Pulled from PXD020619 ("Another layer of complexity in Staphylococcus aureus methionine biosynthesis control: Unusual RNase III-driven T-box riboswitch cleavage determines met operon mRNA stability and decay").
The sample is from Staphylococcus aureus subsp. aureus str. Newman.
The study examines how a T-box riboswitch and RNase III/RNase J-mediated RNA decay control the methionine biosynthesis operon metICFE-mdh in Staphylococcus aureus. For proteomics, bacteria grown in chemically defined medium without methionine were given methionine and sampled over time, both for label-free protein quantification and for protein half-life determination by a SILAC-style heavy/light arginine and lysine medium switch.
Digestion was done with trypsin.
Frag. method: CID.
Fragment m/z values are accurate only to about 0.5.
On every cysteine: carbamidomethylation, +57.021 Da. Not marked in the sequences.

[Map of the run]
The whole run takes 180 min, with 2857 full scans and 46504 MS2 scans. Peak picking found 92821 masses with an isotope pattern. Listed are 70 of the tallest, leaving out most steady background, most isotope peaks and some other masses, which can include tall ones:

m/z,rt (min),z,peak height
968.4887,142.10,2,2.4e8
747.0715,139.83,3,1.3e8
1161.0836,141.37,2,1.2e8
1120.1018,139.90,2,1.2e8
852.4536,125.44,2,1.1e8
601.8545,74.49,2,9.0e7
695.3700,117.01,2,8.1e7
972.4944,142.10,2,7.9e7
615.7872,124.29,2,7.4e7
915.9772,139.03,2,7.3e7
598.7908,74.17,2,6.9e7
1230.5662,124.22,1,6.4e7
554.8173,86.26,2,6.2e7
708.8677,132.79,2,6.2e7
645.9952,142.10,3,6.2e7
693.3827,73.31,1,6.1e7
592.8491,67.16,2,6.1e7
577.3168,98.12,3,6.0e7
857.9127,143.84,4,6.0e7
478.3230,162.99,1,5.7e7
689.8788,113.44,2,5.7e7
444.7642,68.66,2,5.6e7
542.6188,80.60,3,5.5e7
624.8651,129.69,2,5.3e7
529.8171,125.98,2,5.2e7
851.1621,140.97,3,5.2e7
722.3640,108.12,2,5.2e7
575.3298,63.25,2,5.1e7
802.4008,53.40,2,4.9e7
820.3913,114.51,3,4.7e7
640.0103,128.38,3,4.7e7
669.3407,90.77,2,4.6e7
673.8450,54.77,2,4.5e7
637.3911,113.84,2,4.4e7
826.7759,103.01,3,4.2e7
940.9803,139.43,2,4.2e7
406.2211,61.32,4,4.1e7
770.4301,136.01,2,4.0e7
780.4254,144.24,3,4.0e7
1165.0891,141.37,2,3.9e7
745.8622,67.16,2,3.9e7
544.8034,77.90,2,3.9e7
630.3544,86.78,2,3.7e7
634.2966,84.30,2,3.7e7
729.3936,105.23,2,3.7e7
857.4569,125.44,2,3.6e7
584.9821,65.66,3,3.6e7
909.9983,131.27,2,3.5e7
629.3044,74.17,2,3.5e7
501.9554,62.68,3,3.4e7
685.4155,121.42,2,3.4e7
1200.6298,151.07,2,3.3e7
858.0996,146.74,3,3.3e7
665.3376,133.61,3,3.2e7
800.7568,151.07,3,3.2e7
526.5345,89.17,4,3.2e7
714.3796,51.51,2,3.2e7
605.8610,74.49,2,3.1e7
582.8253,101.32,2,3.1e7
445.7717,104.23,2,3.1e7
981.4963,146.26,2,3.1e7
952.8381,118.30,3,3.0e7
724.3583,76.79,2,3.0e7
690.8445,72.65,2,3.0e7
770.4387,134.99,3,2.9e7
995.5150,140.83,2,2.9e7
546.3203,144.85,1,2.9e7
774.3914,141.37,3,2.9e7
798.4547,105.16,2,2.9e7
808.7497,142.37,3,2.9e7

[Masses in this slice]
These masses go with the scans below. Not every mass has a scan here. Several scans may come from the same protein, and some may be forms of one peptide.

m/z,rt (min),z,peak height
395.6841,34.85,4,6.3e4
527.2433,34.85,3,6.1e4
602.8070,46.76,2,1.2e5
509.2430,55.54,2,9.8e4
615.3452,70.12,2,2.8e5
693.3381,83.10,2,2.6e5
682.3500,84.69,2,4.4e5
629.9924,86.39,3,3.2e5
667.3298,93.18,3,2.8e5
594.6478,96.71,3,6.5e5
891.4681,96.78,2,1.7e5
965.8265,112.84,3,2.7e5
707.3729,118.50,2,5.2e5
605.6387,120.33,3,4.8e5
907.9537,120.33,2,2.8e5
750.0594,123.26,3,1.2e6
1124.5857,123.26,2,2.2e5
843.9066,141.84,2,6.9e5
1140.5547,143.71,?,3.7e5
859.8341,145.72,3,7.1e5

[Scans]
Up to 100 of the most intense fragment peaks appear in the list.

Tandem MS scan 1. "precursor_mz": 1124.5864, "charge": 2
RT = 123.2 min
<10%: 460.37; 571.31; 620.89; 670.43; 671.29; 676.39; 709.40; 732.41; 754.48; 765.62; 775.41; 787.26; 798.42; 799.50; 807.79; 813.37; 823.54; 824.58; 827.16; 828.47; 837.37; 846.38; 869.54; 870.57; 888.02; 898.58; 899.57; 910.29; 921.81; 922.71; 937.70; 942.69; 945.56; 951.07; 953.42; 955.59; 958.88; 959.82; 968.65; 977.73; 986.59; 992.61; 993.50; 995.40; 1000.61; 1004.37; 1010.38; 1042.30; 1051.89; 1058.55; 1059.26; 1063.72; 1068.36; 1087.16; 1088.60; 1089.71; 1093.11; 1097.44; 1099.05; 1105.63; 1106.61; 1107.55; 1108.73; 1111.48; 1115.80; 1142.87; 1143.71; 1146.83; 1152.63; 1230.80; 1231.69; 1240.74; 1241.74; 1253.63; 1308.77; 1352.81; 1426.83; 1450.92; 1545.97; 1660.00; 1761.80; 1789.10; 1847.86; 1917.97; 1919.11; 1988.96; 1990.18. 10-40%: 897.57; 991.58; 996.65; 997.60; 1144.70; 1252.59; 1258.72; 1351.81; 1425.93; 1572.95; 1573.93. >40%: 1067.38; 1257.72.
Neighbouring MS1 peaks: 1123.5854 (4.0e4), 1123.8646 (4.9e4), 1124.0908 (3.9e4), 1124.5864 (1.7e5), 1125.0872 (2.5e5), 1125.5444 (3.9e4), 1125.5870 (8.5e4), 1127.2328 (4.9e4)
Ranking:
1. DREGIVQVVFNPAFSEEALK (0.99)
Identified fragments: y4+ at 460.37; y6+ at 676.39; y7+ at 823.54; y9+ at 991.58; y10+ at 1105.63; y11+ at 1252.59; y12+ at 1351.81; y13+ at 1450.92; y19++ at 1067.38; b6+ at 670.43; b7+ at 798.42; b8+ at 897.57; b9+ at 996.65; b10+ at 1143.71; b11+ at 1257.72; b13+ at 1425.93; b14+ at 1572.95; b16+ at 1789.10; b17+ at 1917.97; b18+ at 1988.96; y10-NH3+ at 1088.60; b11-NH3+ at 1240.74; a8+ at 869.54; a9+ at 968.65; b6+ isotope at 671.29; b7+ isotope at 799.50; b8+ isotope at 898.58; y9+ isotope at 992.61; b9+ isotope at 997.60; y10-NH3+ isotope at 1089.71; y10+ isotope at 1106.61; b11-NH3+ isotope at 1241.74; y11+ isotope at 1253.63; b11+ isotope at 1258.72; y12+ isotope at 1352.81; b13+ isotope at 1426.83; b14+ isotope at 1573.93; b17+ isotope at 1919.11

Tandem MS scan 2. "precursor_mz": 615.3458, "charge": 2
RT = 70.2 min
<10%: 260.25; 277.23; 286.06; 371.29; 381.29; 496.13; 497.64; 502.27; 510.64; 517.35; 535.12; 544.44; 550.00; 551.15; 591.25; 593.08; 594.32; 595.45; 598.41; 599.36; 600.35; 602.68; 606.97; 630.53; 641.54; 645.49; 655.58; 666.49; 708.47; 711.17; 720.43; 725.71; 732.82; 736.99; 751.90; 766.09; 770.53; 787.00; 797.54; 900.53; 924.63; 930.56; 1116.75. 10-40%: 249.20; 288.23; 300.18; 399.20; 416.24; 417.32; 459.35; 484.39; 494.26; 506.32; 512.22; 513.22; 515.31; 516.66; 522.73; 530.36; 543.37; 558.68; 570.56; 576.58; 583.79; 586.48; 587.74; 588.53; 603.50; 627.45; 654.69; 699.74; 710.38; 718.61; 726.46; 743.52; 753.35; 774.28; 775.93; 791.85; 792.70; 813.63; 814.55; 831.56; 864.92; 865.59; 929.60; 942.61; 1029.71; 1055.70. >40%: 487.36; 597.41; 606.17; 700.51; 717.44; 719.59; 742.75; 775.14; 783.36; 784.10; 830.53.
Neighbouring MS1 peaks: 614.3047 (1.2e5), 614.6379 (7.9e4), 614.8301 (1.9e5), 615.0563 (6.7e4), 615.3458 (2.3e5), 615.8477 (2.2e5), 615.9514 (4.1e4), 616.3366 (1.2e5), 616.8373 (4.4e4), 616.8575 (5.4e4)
Ranking:
1. LSSELNVAQLR (0.99)
Identified fragments: y3+ at 416.24; y4+ at 487.36; y5+ at 586.48; y6+ at 700.51; y7+ at 813.63; y9+ at 1029.71; y10+ at 1116.75; b4+ at 417.32; b5+ at 530.36; b10+ at 1055.70; b4-H2O+ at 399.20; b6-NH3+ at 627.45; b7-NH3+ at 726.46; b8-NH3+ at 797.54; a3+ at 260.25; b3+ or y2+ at 288.23; y8+ or b9+ at 942.61; prec-H2O++ at 606.17

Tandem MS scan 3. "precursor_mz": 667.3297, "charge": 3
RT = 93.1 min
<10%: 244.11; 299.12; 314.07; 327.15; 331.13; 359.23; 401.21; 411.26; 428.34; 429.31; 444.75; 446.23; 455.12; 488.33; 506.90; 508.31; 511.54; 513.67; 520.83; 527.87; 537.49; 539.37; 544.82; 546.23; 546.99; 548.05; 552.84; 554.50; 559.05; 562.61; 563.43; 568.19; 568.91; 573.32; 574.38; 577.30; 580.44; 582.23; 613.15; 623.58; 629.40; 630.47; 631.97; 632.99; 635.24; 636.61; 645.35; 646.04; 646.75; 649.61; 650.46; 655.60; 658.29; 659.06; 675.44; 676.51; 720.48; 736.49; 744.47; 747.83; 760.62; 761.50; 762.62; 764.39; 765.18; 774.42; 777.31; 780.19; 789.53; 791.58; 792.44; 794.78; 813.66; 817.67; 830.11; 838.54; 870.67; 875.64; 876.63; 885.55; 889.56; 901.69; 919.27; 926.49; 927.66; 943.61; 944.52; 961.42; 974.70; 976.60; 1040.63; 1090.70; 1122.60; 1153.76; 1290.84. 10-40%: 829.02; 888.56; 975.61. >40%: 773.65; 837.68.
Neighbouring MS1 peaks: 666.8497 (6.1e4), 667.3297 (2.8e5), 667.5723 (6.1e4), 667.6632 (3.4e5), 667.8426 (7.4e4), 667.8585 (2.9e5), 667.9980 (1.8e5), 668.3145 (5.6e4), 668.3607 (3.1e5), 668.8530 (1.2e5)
Ranking:
1. YYQPLAQTFQMPTHFK (0.99)
Identified fragments: y5+ at 629.40; y7+ at 888.56; y9++ at 568.91; y10++ at 632.99; y13++ at 773.65; y14++ at 837.68; b2+ at 327.15; b3+ at 455.12; b15++ at 927.66; a2+ at 299.12; y7+ isotope at 889.56

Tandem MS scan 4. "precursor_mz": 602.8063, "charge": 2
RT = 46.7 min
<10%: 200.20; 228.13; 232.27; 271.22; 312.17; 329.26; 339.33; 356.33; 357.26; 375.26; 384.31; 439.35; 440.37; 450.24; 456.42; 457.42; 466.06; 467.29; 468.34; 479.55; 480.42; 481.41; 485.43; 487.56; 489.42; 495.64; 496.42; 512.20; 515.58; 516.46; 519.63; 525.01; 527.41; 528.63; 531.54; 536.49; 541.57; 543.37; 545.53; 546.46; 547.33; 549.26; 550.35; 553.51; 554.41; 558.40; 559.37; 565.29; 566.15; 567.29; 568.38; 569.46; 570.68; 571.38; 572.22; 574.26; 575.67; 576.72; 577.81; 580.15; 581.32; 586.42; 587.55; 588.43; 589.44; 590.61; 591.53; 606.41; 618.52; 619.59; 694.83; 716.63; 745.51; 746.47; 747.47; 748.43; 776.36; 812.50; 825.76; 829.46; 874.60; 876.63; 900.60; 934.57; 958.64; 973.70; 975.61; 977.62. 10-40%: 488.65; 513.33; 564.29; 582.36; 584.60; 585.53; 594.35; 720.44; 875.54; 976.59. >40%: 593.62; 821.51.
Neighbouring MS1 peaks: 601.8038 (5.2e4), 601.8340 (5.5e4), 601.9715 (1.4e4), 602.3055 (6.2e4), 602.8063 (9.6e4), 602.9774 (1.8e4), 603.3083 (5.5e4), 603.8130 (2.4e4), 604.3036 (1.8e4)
Ranking:
1. VGNLTNPYNGR (0.99)
Identified fragments: y2+ at 232.27; y5+ at 606.41; y6+ at 720.44; y7+ at 821.51; y8+ at 934.57; b3+ at 271.22; b4+ at 384.31; b5+ at 485.43; b5-H2O+ at 467.29; b6-H2O+ at 581.32; b6-NH3+ at 582.36; a4+ at 356.33; prec-H2O++ at 593.62

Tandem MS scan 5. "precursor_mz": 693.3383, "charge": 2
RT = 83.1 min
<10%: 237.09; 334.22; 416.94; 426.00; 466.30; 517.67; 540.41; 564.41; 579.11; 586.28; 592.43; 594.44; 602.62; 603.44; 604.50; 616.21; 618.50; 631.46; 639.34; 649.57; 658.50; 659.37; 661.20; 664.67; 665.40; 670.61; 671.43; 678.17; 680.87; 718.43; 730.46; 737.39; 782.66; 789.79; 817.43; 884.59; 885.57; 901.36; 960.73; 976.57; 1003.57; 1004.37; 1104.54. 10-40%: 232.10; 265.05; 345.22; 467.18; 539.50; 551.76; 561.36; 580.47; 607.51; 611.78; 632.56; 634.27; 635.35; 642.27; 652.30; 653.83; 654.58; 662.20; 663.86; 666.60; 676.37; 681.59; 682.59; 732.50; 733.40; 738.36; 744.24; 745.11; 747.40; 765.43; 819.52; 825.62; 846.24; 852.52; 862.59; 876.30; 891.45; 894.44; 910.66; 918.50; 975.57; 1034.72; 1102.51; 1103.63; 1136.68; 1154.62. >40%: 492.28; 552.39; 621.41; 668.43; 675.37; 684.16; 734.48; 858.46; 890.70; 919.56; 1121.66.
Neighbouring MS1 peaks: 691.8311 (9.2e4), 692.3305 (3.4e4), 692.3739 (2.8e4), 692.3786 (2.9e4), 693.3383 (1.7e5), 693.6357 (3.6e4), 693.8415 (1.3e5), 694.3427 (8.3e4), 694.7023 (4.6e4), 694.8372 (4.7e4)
Ranking:
1. YTSDGQIEFLGR (0.99)
Identified fragments: y2+ at 232.10; y3+ at 345.22; y4+ at 492.28; y5+ at 621.41; y6+ at 734.48; y7+ at 862.59; y8+ at 919.56; y9+ at 1034.72; y10+ at 1121.66; y10++ at 561.36; b2+ at 265.05; b4+ at 467.18; b6+ at 652.30; b7+ at 765.43; b8+ at 894.44; b10+ at 1154.62; y10-H2O+ at 1103.63; b3-H2O+ at 334.22; b6-H2O+ at 634.27; b7-H2O+ at 747.40; a2+ at 237.09; a7+ at 737.39; prec-H2O++ at 684.16

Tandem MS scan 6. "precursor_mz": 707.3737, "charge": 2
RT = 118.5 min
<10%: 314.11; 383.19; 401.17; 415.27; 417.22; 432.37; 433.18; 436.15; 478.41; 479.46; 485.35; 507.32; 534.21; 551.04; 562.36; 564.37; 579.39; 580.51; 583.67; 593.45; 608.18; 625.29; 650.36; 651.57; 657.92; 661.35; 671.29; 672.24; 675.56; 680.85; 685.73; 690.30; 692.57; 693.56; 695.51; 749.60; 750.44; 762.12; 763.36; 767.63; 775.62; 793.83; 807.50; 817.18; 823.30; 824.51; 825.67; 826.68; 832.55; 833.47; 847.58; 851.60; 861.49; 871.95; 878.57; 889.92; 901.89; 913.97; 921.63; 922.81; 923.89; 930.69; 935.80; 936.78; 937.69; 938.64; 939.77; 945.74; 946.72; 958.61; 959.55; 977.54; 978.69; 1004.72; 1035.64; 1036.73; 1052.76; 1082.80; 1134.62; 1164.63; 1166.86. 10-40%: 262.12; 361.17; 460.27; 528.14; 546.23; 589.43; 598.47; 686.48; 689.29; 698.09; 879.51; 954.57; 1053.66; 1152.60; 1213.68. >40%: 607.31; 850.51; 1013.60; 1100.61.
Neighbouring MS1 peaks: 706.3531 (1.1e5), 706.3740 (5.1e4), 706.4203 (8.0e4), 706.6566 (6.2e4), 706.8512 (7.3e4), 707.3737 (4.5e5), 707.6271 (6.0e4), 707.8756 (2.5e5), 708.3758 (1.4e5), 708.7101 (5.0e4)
Ranking:
1. SIISYFNEVVSR (0.99)
Identified fragments: y2+ at 262.12; y3+ at 361.17; y4+ at 460.27; y5+ at 589.43; y7+ at 850.51; y8+ at 1013.60; y8++ at 507.32; y9+ at 1100.61; y10+ at 1213.68; y10++ at 607.31; b5+ at 564.37; b8+ at 954.57; b9+ at 1053.66; b10+ at 1152.60; y6-NH3+ at 686.48; y7-H2O+ at 832.55; y10-H2O++ at 598.47; b4-H2O+ at 383.19; b5-H2O+ at 546.23; b7-H2O+ at 807.50; b9-H2O+ at 1035.64; b10-H2O+ at 1134.62; y7+ isotope at 851.60; b9-H2O+ isotope at 1036.73

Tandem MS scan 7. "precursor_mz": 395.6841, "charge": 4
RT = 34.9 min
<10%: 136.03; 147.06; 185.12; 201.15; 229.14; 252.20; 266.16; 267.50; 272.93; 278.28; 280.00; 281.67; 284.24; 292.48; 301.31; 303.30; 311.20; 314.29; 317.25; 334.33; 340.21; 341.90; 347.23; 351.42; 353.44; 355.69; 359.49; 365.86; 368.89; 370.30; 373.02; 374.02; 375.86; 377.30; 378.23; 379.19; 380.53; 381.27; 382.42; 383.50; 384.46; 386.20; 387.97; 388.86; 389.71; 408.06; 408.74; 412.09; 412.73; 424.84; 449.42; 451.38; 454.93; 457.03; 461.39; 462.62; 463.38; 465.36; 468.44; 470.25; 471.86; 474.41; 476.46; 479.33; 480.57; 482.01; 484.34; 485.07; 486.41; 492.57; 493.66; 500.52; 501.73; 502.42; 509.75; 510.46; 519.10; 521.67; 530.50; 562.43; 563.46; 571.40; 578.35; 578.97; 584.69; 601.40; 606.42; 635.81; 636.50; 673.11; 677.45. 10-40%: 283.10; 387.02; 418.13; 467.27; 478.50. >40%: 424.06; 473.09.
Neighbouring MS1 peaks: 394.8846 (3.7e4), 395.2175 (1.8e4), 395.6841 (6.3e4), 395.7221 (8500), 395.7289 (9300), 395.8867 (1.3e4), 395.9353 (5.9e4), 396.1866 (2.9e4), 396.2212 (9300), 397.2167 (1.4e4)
Ranking:
1. YFNHAMCTHSLAK (0.99)
Identified fragments: y4+ at 418.13; y8++ at 474.41; y9++ at 509.75; y10++ at 578.35; y11+++ at 424.06; y12+++ at 473.09; b2+ at 311.20; b12+++ at 478.50; a2+ at 283.10; y12-H2O+++ or y12-NH3+++ at 467.27

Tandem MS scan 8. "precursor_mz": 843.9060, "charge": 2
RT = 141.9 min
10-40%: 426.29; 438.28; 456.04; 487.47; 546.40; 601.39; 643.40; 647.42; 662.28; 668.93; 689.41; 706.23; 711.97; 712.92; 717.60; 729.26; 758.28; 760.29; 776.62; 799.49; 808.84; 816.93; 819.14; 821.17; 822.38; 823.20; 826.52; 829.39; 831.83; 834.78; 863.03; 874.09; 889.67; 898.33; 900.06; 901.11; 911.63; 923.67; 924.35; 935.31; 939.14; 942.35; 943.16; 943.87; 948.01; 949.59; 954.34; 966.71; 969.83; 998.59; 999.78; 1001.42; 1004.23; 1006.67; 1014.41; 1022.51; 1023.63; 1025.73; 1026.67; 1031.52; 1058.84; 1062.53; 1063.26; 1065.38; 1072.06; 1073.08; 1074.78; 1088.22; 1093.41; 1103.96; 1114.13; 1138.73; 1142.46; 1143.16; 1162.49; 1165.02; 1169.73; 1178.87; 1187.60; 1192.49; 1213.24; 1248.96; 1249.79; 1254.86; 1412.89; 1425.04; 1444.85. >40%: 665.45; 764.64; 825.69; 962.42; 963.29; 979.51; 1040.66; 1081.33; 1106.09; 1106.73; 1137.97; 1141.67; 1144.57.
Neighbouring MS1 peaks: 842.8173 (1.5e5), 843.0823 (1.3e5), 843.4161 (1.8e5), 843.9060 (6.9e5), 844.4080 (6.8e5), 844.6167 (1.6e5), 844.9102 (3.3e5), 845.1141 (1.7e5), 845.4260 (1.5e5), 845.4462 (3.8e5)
Ranking:
1. DMDALTEFVNIYGAK (0.99)
Identified fragments: y4+ at 438.28; y6+ at 665.45; y7+ at 764.64; y8+ at 911.63; y9+ at 1040.66; y10+ at 1141.67; y11+ at 1254.86; b5+ at 546.40; b9+ at 1022.51; b6+ or y6-H2O+ at 647.42

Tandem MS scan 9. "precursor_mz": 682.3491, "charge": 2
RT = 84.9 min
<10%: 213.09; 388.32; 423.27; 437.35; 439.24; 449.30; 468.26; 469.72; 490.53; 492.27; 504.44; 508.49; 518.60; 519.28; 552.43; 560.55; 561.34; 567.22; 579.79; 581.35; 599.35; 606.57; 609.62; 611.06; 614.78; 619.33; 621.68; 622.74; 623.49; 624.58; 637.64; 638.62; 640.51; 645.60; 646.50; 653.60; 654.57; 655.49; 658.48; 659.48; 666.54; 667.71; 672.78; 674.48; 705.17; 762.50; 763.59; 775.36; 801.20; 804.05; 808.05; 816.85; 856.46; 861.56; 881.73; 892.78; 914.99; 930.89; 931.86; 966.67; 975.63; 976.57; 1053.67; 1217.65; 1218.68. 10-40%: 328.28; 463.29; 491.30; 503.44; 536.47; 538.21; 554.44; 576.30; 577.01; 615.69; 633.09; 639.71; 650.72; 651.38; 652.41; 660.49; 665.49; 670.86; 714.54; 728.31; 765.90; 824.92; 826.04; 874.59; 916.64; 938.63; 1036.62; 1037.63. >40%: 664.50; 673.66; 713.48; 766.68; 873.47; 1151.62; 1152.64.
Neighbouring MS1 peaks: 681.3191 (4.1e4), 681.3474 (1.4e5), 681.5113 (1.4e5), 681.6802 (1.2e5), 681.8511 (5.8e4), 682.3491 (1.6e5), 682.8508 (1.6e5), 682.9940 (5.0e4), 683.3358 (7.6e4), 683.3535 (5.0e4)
Ranking:
1. VIDYCPIDQIK (0.99)
Identified fragments: y3+ at 388.32; y4+ at 503.44; y6+ at 713.48; y7+ at 873.47; y7++ at 437.35; y8+ at 1036.62; y9+ at 1151.62; y9++ at 576.30; y10++ at 633.09; b3+ at 328.28; b4+ at 491.30; b5+ at 651.38; b7+ at 861.56; b8+ at 976.57; b10+ at 1217.65; y7-NH3+ at 856.46; a4+ at 463.29; prec-H2O++ at 673.66; y4+ isotope at 504.44; y6+ isotope at 714.54; y7+ isotope at 874.59; y8+ isotope at 1037.63; y9+ isotope at 1152.64; b10+ isotope at 1218.68

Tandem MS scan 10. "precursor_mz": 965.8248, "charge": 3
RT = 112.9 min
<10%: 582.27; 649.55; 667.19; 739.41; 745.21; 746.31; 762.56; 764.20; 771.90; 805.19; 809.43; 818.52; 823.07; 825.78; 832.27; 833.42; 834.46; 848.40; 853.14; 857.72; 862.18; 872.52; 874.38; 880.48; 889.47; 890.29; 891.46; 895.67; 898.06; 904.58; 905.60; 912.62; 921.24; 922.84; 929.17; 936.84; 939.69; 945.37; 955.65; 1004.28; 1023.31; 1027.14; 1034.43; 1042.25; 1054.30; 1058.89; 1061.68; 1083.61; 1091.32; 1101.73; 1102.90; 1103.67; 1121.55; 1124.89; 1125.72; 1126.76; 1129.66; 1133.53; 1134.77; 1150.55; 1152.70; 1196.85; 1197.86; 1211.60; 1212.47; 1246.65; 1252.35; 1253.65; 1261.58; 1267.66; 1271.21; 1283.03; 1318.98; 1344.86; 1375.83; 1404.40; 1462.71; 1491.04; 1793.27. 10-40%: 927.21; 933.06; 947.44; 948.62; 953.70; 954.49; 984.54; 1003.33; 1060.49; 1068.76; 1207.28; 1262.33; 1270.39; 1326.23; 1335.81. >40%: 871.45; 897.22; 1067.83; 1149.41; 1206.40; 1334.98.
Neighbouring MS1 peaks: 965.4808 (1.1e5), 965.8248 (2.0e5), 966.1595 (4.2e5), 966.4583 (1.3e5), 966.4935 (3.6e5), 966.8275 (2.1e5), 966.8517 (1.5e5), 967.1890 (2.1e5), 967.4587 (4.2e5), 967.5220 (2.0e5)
Ranking:
1. VQEQNYEVIPETIVKDDYVLSSAQK (0.99)
Identified fragments: y10+ at 1125.72; y11+ at 1253.65; y15++ at 848.40; y16++ at 897.22; y17++ at 953.70; y18++ at 1003.33; y19++ at 1067.83; y20++ at 1149.41; y21++ at 1206.40; y22++ at 1270.39; y23++ at 1334.98; y24+++ at 933.06; b9+ at 1103.67; b5-NH3+ at 582.27; b6-NH3+ at 745.21; b7-NH3+ at 874.38; y10+ isotope at 1126.76

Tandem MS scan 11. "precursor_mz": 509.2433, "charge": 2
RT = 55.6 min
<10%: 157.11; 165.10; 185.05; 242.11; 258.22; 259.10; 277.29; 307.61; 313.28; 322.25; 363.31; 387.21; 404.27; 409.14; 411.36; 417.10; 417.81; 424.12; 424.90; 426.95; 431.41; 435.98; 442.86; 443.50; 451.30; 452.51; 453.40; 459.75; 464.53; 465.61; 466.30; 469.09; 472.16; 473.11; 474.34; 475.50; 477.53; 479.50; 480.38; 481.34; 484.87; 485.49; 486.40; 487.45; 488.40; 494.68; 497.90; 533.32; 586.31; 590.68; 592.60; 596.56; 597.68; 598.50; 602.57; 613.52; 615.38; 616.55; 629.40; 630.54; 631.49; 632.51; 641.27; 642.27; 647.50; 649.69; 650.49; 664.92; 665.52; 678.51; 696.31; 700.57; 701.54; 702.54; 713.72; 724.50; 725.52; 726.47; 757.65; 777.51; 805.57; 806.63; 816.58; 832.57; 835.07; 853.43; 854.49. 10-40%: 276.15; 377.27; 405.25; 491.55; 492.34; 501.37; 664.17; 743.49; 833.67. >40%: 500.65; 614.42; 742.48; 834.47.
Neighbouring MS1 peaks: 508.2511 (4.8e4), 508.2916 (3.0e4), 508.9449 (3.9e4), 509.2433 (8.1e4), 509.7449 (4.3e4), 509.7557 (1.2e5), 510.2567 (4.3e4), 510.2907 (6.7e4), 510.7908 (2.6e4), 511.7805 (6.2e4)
Ranking:
1. FQQEYFR (0.98)
Identified fragments: y2+ at 322.25; y3+ at 485.49; y4+ at 614.42; y5+ at 742.48; b2+ at 276.15; b3+ at 404.27; b4+ at 533.32; b5+ at 696.31; y6-NH3+ at 853.43; b2-H2O+ at 258.22; b2-NH3+ at 259.10; b3-NH3+ at 387.21; prec-H2O++ at 500.65; y4+ isotope at 615.38; y5+ isotope at 743.49

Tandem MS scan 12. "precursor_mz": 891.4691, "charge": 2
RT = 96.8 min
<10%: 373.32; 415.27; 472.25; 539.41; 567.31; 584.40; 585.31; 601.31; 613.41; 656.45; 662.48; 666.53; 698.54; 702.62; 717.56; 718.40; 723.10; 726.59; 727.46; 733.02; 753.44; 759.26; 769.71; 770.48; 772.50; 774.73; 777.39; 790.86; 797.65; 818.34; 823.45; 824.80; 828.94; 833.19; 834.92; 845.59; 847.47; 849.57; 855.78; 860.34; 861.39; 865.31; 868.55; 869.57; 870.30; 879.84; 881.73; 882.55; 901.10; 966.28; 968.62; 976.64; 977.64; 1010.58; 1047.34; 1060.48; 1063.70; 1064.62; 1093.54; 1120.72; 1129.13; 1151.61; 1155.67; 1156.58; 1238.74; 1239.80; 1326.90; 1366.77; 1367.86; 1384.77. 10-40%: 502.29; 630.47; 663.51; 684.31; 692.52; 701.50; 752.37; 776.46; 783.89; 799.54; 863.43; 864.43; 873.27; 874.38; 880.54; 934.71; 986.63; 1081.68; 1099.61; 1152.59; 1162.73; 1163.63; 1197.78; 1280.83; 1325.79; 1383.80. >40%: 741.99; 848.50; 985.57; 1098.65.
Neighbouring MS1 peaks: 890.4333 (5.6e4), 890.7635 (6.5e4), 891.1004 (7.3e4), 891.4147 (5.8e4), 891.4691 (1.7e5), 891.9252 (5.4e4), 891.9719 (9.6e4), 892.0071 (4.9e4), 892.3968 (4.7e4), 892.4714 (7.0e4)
Ranking:
1. LADVGEVIHFAQAQQR (0.99)
Identified fragments: y4+ at 502.29; y5+ at 630.47; y6+ at 701.50; y7+ at 848.50; y8+ at 985.57; y9+ at 1098.65; y10+ at 1197.78; y12+ at 1383.80; y12++ at 692.52; y13++ at 741.99; y14++ at 799.54; y15++ at 834.92; b6+ at 585.31; b7+ at 684.31; b8+ at 797.65; b9+ at 934.71; b10+ at 1081.68; b11+ at 1152.59; b12+ at 1280.83; y5-NH3+ at 613.41; y8-NH3+ at 968.62; y12-NH3+ at 1366.77; b6-H2O+ at 567.31; b10-H2O+ at 1063.70; a7+ at 656.45; y6+ isotope at 702.62; y7+ isotope at 849.57; y8+ isotope at 986.63; y9+ isotope at 1099.61; y12-NH3+ isotope at 1367.86; y12+ isotope at 1384.77

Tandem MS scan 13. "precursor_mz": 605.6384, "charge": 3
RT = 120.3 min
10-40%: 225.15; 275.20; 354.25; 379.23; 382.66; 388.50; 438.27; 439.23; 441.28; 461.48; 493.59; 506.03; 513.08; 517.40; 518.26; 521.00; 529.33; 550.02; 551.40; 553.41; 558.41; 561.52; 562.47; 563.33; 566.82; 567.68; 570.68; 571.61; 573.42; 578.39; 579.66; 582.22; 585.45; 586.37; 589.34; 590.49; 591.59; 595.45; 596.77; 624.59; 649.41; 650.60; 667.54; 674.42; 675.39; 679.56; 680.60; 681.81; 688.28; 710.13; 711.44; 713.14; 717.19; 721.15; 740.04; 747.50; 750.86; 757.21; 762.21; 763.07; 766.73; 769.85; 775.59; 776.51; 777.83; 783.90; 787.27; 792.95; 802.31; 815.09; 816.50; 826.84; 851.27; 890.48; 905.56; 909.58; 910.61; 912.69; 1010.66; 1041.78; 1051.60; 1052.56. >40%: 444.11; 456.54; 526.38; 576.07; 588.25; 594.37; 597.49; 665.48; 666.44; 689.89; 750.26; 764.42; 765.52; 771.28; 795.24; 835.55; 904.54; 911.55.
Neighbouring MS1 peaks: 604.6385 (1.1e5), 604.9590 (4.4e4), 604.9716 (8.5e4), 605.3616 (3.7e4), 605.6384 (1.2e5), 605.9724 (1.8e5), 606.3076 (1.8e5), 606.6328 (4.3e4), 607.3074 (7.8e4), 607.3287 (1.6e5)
Relative to scan 8, the neutral mass is about 128.10 Da heavier. The peaks in common include scan 8's y4+, y6+, y7+ and y8+. Moved by the same mass: scan 8's b5+ to 674.42 (b6+ here).
Ranking:
1. KDMDALTEFVNIYGAK (0.99)
Identified fragments: y3+ at 275.20; y4+ at 438.27; y5+ at 551.40; y6+ at 665.48; y7+ at 764.42; y8+ at 911.55; y8++ at 456.54; y9++ at 521.00; y10++ at 571.61; y13++ at 721.15; b6+ at 674.42; b7++ at 388.50; b8+ at 904.54; b9+ at 1051.60; b9++ at 526.38; b10++ at 576.07; b13++ at 771.28; y4+ isotope at 439.23; y8+ isotope at 912.69

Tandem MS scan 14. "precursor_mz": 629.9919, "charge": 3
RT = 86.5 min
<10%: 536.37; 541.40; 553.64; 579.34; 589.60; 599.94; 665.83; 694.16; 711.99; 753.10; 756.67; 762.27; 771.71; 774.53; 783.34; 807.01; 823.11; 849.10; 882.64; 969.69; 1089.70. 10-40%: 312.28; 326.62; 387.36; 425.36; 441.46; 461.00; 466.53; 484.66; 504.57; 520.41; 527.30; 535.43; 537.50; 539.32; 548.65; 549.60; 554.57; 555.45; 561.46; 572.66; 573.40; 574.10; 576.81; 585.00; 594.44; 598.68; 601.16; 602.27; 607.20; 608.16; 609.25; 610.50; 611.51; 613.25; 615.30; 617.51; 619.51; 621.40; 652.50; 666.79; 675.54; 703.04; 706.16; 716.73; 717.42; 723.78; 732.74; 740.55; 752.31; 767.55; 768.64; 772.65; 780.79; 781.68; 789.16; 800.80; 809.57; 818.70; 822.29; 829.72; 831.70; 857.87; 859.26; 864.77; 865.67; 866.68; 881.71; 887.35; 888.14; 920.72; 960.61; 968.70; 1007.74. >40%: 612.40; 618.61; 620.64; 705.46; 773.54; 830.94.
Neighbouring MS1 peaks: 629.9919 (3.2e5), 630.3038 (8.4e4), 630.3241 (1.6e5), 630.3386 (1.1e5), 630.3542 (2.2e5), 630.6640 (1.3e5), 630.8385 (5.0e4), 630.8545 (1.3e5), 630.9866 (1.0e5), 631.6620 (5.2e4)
Ranking:
1. RPLVCFFSNDLNIHR (0.99)
Identified fragments: y2+ at 312.28; y3+ at 425.36; y4+ at 539.32; y5+ at 652.50; y6+ at 767.55; y7+ at 881.71; y7++ at 441.46; y8+ at 968.70; y11++ at 711.99; y14++ at 866.68; b4+ at 466.53; b6+ at 773.54; b7+ at 920.72; b7++ at 461.00; b8+ at 1007.74; b8++ at 504.57; b9++ at 561.46; b11++ at 675.54; b12++ at 732.74; b13++ at 789.16; y6+ isotope at 768.64; b6+ isotope at 774.53; y7+ isotope at 882.64; y8+ isotope at 969.69

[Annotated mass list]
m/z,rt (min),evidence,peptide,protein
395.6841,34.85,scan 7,YFNHAMCTHSLAK,pabB
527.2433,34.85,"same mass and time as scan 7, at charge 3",YFNHAMCTHSLAK,pabB
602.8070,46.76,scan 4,VGNLTNPYNGR,Putative long chain fatty acid-CoA ligase VraA (A0A0H3K687)
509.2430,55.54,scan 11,FQQEYFR,Putative long chain fatty acid-CoA ligase VraA (A0A0H3K687)
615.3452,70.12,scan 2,LSSELNVAQLR,Putative long chain fatty acid-CoA ligase VraA (A0A0H3K687)
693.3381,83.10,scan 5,YTSDGQIEFLGR,Putative long chain fatty acid-CoA ligase VraA (A0A0H3K687)
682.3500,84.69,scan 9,VIDYCPIDQIK,fur
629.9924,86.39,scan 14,RPLVCFFSNDLNIHR,Uncharacterized protein (A0A0H3K8U2)
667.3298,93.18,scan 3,YYQPLAQTFQMPTHFK,Uncharacterized protein (A0A0H3KFR4)
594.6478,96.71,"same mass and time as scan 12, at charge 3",LADVGEVIHFAQAQQR,pabB
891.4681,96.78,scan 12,LADVGEVIHFAQAQQR,pabB
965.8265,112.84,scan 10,VQEQNYEVIPETIVKDDYVLSSAQK,Putative long chain fatty acid-CoA ligase VraA (A0A0H3K687)
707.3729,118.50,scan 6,SIISYFNEVVSR,Putative long chain fatty acid-CoA ligase VraA (A0A0H3K687)
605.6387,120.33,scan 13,KDMDALTEFVNIYGAK,aspS
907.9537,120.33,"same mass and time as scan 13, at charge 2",KDMDALTEFVNIYGAK,aspS
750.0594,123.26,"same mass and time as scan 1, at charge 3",DREGIVQVVFNPAFSEEALK,aspS
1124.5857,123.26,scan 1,DREGIVQVVFNPAFSEEALK,aspS
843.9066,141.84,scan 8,DMDALTEFVNIYGAK,aspS
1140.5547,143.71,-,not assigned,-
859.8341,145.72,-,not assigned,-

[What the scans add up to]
- Scans 1, 8 and 13: 3 peptides of Aspartate--tRNA ligase (aspS, A6QHH2). These scans cover residues 42-61 and 339-354 of its 588 residues.
- Scans 2, 4, 5, 6, 10 and 11: 6 peptides of Putative long chain fatty acid-CoA ligase VraA (NWMN_0123, A0A0H3K687). These scans cover residues 6-12, 978-1002, 1025-1035, 1436-1447, 1814-1825 and 2227-2237 of its 2389 residues.
- Scans 7 and 12: 2 peptides of Anthranilate/para-aminobenzoate synthase component I (pabB, A0A0H3K7H3). These scans cover residues 35-50 and 66-78 of its 383 residues.